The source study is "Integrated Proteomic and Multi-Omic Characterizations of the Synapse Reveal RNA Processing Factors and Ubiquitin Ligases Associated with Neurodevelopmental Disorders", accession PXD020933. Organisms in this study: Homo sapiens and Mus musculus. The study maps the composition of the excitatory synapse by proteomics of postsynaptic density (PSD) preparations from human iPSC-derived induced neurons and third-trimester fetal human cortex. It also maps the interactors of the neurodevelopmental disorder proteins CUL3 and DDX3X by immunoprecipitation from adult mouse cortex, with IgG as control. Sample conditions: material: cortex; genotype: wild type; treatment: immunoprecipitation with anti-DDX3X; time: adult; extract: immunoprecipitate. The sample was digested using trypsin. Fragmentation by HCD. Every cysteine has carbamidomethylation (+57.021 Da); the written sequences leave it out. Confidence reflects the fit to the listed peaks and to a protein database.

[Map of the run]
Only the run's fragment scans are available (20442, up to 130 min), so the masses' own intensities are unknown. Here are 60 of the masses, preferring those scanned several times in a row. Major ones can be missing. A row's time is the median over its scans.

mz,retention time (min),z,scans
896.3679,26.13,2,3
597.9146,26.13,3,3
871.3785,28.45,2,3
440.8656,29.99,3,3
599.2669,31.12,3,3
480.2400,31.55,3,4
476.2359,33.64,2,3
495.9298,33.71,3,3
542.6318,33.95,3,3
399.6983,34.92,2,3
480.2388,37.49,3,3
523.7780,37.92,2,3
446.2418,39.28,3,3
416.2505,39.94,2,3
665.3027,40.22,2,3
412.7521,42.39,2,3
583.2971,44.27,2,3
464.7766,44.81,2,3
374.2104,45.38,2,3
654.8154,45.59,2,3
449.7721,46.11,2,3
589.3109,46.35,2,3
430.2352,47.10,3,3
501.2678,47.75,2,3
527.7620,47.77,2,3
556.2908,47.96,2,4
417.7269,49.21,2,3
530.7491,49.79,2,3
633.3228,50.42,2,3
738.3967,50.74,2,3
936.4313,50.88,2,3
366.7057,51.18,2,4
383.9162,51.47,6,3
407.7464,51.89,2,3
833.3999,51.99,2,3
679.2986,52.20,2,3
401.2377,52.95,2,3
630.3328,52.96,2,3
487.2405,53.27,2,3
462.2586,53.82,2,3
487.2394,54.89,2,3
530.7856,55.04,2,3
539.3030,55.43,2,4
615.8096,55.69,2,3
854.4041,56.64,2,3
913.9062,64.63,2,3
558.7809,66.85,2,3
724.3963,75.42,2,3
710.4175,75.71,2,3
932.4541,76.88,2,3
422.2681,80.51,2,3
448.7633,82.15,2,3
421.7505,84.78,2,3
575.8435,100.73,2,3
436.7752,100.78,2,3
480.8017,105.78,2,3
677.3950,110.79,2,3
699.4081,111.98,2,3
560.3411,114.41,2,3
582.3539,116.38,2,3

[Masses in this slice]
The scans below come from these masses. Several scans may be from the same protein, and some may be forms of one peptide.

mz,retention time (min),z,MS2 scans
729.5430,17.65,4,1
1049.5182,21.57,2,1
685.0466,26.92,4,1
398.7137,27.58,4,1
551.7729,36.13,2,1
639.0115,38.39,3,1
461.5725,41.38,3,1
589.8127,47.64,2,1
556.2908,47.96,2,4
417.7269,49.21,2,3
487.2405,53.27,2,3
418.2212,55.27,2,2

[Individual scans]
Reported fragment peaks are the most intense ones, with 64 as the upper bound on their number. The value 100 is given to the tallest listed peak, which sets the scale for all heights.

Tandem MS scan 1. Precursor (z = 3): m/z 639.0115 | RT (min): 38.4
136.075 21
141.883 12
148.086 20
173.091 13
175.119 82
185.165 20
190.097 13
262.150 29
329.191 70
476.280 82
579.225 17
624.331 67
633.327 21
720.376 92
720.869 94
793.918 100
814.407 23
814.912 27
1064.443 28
Candidate sequences:
#1 TARPPLREQQFN[+0.9840]STIR: moderate, 80%
Matched peaks: 175.119 = y1, 476.280 = y4, 793.918 = y13++, 173.091 = b2, 329.191 = b3, 262.150 = b5++, 720.376 = b12++, 814.407 = b14++, 633.327 = precursor-NH3+++, 814.912 = b14++ isotope

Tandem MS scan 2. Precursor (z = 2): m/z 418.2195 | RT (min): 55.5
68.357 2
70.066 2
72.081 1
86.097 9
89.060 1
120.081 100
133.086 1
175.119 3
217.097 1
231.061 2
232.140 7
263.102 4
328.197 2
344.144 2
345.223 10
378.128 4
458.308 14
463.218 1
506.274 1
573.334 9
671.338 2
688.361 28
Candidate sequences:
#1 FN[+0.9840]DILGR: very high, 99%
From: Casein kinase II subunit alpha (Csnk2a1, Q60737, Mus musculus) (or a close relative)
Matched peaks: 175.119 = y1, 232.140 = y2, 345.223 = y3, 458.308 = y4, 573.334 = y5, 688.361 = y6, 263.102 = b2, 378.128 = b3, 328.197 = y3-NH3, 671.338 = y6-NH3, 231.061 = int(N[+0.9840]D), 344.144 = int(N[+0.9840]DI), 86.097 = immonium L/I, 120.081 = immonium F

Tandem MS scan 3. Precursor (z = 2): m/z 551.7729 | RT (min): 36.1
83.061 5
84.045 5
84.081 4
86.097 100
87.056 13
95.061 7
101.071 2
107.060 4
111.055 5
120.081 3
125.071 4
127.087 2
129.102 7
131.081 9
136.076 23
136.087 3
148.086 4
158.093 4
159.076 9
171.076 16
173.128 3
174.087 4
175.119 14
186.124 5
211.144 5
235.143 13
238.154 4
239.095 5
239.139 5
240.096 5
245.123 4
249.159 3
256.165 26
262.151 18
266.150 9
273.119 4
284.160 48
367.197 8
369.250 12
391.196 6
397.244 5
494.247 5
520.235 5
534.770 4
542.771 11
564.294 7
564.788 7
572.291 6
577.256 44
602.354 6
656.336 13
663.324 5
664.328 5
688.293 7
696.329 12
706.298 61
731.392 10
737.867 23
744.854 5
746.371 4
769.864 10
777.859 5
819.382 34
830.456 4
Candidate sequences:
#1 [+42.0106]-QLLEGEESR: high, 90%
From: Keratin, type II cytoskeletal 1b (KRT77, Q7Z794, Homo sapiens) (or a close relative), a common contaminant
Matched peaks: 175.119 = y1, 262.151 = y2, 391.196 = y3, 520.235 = y4, 577.256 = y5, 706.298 = y6, 819.382 = y7, 171.076 = b1, 284.160 = b2, 397.244 = b3, 158.093 = y1-NH3, 245.123 = y2-NH3, 688.293 = y6-H2O, 266.150 = b2-H2O, 256.165 = a2, 369.250 = a3, 542.771 = precursor-H2O++, 84.045 = immonium E-H2O, 86.097 = immonium L/I, 101.071 = immonium Q

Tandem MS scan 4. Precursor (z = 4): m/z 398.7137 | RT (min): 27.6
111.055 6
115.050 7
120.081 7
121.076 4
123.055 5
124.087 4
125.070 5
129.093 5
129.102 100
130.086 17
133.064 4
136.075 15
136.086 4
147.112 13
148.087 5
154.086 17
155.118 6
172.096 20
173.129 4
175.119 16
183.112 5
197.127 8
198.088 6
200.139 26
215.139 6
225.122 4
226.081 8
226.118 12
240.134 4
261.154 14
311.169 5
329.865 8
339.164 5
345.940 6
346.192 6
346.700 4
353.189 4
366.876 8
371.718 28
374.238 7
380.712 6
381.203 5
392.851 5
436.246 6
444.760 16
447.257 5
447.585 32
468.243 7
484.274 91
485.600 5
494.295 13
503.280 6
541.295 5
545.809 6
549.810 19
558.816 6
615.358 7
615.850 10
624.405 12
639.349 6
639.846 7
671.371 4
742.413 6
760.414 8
Candidate sequences:
#1 M[+15.9949]SQLEVKEKELNK: very high, 99%
From: Desmoplakin (DSP, P15924, Homo sapiens)
Matched peaks: 147.112 = y1, 261.154 = y2, 374.238 = y3, 503.280 = y4, 760.414 = y6, 380.712 = y6++, 444.760 = y7++, 494.295 = y8++, 329.865 = y8+++, 558.816 = y9++, 615.358 = y10++, 129.102 = y1-H2O, 130.086 = y1-NH3, 742.413 = y6-H2O, 436.246 = y7-NH3++, 549.810 = y9-H2O++

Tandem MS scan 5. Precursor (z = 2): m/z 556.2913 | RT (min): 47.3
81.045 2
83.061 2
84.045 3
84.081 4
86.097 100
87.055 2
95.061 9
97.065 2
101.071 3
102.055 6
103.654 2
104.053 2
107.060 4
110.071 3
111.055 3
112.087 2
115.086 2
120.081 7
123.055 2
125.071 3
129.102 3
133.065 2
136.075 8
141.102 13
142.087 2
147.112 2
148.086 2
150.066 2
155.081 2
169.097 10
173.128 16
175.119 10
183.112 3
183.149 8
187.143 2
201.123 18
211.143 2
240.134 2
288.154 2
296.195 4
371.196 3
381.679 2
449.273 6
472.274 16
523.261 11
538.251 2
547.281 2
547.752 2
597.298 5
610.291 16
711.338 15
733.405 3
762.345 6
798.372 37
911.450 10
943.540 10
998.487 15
Candidate sequences:
#1 ISISTSGGSFR: very high, 99%
From: Keratin, type II cytoskeletal 5 (KRT5, P13647, Homo sapiens) (or a close relative), a common contaminant
Matched peaks: 175.119 = y1, 523.261 = y5, 610.291 = y6, 711.338 = y7, 798.372 = y8, 911.450 = y9, 998.487 = y10, 201.123 = b2, 183.112 = b2-H2O, 296.195 = b3-H2O, 173.128 = a2, 547.281 = precursor-H2O++, 288.154 = int(SIS), 86.097 = immonium L/I, 112.087 = immonium R-NH3, 120.081 = immonium F

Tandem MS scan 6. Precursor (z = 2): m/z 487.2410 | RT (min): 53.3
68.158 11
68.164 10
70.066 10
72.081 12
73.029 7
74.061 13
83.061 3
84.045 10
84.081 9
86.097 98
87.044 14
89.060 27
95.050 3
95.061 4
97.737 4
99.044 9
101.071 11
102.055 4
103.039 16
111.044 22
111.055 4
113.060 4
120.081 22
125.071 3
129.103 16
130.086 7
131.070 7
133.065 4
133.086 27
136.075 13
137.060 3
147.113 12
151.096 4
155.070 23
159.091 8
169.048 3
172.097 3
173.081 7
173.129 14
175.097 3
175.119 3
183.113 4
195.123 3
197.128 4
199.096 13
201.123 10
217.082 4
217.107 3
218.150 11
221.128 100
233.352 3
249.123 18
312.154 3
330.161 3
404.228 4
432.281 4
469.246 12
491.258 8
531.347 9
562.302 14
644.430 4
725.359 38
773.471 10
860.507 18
Candidate sequences:
#1 FTYGTQTR: very low, 35%
From: Dual serine/threonine and tyrosine protein kinase (DSTYK, Q6XUX3, Homo sapiens), if the peptide is right
Matched peaks: 175.119 = y1, 404.228 = y3, 562.302 = y5, 725.359 = y6, 249.123 = b2, 221.128 = a2, 74.061 = immonium T, 84.045 = immonium Q-NH3, 101.071 = immonium Q, 120.081 = immonium F, 136.075 = immonium Y

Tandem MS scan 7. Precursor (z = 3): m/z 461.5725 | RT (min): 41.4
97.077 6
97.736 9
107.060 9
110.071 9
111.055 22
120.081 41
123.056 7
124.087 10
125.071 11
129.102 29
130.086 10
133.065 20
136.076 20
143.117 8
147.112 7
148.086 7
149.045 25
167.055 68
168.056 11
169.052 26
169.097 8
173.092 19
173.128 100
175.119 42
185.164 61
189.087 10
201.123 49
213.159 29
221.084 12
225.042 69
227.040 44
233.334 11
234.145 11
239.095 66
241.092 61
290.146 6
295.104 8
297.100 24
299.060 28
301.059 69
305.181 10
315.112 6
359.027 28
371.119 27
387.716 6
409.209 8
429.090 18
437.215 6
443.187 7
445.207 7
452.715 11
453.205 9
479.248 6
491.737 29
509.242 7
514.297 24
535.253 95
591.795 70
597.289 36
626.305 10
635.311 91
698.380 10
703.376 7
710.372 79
Candidate sequences:
#1 ISISTSGGSFRN[+0.9840]R: very high, 98%
From: Keratin, type II cytoskeletal 5 (KRT5, P13647, Homo sapiens) (or a close relative), a common contaminant
Matched peaks: 175.119 = y1, 290.146 = y2, 491.737 = y9++, 535.253 = y10++, 591.795 = y11++, 635.311 = y12++, 201.123 = b2, 626.305 = y12-H2O++, 173.128 = a2, 120.081 = immonium F

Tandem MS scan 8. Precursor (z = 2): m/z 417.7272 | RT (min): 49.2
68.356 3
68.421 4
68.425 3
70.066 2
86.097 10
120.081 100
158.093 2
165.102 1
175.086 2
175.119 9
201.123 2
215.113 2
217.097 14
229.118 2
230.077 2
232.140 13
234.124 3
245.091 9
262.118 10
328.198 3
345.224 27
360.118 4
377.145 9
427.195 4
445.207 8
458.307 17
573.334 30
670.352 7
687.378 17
Against scan 2, the neutral mass is about 0.98 Da lighter. The peaks in common include that scan's y1, y2, y3, y4 and y5. Shifted by that mass: that scan's b2 to 262.118, b3 to 377.145, y6 to 687.378.
Candidate sequences:
#1 FNDILGR: very high, 99%
From: Casein kinase II subunit alpha (Csnk2a1, Q60737, Mus musculus) (or a close relative)
Matched peaks: 175.119 = y1, 232.140 = y2, 345.224 = y3, 458.307 = y4, 573.334 = y5, 687.378 = y6, 262.118 = b2, 377.145 = b3, 158.093 = y1-NH3, 215.113 = y2-NH3, 328.198 = y3-NH3, 670.352 = y6-NH3, 245.091 = b2-NH3, 360.118 = b3-NH3, 234.124 = a2, 201.123 = int(DI-CO), 229.118 = int(DI), 230.077 = int(ND), 86.097 = immonium L/I, 120.081 = immonium F

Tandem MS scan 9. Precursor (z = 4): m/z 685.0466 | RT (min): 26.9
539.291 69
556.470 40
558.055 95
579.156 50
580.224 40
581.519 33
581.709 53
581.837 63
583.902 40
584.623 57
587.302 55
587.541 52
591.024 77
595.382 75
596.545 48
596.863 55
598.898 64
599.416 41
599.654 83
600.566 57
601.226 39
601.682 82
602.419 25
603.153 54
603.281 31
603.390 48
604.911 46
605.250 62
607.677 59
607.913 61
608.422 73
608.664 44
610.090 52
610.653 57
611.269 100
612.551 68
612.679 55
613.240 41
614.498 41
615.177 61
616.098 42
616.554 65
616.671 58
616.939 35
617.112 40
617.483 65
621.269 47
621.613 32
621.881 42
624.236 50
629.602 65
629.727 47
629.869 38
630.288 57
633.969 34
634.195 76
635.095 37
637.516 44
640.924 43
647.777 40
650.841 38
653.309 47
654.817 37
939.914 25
Candidate sequences: unidentified

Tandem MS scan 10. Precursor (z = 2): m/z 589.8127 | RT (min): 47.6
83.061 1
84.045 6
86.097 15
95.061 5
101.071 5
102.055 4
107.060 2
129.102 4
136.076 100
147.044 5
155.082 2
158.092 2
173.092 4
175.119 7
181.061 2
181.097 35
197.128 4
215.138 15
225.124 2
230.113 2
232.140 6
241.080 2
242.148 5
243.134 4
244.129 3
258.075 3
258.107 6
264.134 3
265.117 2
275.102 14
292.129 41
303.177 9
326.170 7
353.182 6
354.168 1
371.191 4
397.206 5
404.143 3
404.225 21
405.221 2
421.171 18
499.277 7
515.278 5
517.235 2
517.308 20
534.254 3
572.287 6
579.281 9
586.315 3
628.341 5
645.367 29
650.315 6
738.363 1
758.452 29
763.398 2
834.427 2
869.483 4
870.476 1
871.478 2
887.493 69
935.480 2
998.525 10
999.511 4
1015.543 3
Candidate sequences:
#1 YQELQITAGR: very high, 99%
From: Keratin, type II cytoskeletal 1b (KRT77, Q7Z794, Homo sapiens) (or a close relative), a common contaminant
Matched peaks: 175.119 = y1, 232.140 = y2, 303.177 = y3, 404.225 = y4, 517.308 = y5, 645.367 = y6, 758.452 = y7, 887.493 = y8, 1015.543 = y9, 292.129 = b2, 421.171 = b3, 534.254 = b4, 158.092 = y1-NH3, 628.341 = y6-NH3, 869.483 = y8-H2O, 998.525 = y9-NH3, 499.277 = y9-H2O++, 275.102 = b2-NH3, 404.143 = b3-NH3, 264.134 = a2, 155.082 = int(TA-H2O), 173.092 = int(TA), 197.128 = int(IT-H2O), 215.138 = int(IT), 225.124 = int(EL-H2O), 230.113 = int(TAG), 242.148 = int(LQ), 243.134 = int(EL), 258.107 = int(QE), 353.182 = int(QEL-H2O), 371.191 = int(QEL), 84.045 = immonium E-H2O, 86.097 = immonium L/I, 101.071 = immonium Q, 102.055 = immonium E, 136.076 = immonium Y

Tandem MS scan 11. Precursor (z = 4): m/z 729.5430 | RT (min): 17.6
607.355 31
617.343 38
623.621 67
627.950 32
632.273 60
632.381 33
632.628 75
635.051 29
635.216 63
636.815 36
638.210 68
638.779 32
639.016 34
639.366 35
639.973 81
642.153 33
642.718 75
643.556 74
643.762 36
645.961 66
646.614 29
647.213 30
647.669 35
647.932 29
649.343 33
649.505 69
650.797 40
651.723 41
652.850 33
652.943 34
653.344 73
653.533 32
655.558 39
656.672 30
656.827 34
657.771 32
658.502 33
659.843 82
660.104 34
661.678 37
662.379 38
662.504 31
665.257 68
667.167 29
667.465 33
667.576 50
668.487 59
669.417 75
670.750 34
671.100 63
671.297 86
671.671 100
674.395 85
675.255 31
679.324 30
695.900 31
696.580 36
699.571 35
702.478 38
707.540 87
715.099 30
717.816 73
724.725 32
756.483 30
Candidate sequences: unknown

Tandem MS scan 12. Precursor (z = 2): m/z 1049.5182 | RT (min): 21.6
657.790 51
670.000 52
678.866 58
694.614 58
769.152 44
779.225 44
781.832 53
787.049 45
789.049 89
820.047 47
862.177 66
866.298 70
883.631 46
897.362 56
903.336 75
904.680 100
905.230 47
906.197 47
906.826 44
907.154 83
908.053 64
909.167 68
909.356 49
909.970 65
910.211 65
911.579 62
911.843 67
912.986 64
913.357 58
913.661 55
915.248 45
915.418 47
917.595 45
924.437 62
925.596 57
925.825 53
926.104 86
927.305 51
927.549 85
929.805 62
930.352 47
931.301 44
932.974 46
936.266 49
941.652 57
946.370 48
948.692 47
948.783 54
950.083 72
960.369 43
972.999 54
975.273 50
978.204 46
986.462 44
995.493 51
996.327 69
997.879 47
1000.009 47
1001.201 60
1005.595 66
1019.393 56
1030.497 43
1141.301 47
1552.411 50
Candidate sequences: unassigned

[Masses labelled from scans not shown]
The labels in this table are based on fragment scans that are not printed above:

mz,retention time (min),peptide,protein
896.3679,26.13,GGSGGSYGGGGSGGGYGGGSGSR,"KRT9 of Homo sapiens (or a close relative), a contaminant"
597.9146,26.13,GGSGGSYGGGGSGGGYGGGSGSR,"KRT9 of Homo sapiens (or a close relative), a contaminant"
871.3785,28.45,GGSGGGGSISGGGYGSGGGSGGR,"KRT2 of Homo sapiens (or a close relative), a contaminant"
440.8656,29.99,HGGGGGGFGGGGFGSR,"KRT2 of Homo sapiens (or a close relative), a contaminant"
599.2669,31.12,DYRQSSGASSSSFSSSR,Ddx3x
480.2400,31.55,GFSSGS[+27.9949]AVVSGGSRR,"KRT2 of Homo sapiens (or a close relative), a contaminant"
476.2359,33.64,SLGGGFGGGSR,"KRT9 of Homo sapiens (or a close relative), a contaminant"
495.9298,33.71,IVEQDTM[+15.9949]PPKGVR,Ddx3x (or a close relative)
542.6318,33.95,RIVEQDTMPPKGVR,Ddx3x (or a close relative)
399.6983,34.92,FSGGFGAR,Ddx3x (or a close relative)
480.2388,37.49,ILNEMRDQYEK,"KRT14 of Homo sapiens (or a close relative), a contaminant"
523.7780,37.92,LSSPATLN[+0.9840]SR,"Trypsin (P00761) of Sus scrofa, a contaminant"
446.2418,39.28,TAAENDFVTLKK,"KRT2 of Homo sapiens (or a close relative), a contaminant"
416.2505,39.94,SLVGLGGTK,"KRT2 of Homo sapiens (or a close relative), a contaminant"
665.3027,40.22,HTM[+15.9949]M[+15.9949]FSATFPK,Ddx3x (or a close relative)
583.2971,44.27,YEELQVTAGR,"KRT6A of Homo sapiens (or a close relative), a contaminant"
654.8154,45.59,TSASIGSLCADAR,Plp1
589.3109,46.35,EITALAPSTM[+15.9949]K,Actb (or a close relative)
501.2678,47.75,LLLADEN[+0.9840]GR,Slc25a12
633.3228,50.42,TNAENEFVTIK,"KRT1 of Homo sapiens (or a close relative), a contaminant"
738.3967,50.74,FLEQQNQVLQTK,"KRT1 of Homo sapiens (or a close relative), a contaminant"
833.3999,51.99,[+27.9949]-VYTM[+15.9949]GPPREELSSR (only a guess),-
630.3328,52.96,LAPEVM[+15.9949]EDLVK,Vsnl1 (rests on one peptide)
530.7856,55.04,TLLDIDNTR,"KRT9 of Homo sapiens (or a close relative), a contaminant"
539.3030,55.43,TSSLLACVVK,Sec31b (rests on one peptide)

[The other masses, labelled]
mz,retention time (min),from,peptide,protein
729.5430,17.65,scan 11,unassigned,-
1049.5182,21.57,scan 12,unassigned,-
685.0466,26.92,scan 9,unassigned,-
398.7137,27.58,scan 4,M[+15.9949]SQLEVKEKELNK,DSP
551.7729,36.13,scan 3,[+42.0106]-QLLEGEESR,"KRT77 of Homo sapiens (or a close relative), a contaminant"
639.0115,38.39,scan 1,TARPPLREQQFN[+0.9840]STIR (uncertain),-
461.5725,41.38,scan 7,ISISTSGGSFRN[+0.9840]R,"KRT5 of Homo sapiens (or a close relative), a contaminant"
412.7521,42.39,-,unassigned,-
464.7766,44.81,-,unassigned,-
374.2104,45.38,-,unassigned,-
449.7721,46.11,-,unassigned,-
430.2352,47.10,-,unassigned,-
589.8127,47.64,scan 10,YQELQITAGR,"KRT77 of Homo sapiens (or a close relative), a contaminant"
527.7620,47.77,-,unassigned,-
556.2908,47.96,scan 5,ISISTSGGSFR,"KRT5 of Homo sapiens (or a close relative), a contaminant"
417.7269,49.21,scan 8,FNDILGR,Csnk2a1 (or a close relative)
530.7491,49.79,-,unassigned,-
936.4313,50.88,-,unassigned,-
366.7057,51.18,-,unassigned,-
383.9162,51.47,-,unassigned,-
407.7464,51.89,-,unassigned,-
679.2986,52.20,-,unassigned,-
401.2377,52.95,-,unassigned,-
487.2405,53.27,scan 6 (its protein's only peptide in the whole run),FTYGTQTR (only a guess),"DSTYK, if the peptide is right (rests on one peptide)"
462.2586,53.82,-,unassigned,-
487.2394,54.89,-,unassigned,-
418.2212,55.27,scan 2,FN[+0.9840]DILGR,Csnk2a1 (or a close relative)
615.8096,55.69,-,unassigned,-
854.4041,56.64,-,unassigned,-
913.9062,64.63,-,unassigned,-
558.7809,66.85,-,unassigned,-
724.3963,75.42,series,"probably a PEG-type polymer or detergent, one of a series with steps of C2H4O",-
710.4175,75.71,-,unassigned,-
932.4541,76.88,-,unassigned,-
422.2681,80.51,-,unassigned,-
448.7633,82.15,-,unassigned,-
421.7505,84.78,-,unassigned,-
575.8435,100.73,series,"probably a PEG-type polymer or detergent, one of a series with steps of C2H4O",-
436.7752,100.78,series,"probably a PEG-type polymer or detergent, one of a series with steps of C2H4O",-
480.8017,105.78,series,"probably a PEG-type polymer or detergent, one of a series with steps of C2H4O",-
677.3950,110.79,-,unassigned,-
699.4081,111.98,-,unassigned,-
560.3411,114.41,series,"probably a PEG-type polymer or detergent, one of a series with steps of C2H4O",-
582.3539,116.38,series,"probably a PEG-type polymer or detergent, one of a series with steps of C2H4O",-

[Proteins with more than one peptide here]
- Scans 3 and 10: 2 peptides of Keratin, type II cytoskeletal 1b (KRT77, Q7Z794, Homo sapiens), a common contaminant. These scans cover residues 361-370 and 468-476 of its 578 residues.
- Scans 5 and 7: 2 peptides of Keratin, type II cytoskeletal 5 (KRT5, P13647, Homo sapiens), a common contaminant. These scans cover residues 74-86 of its 590 residues.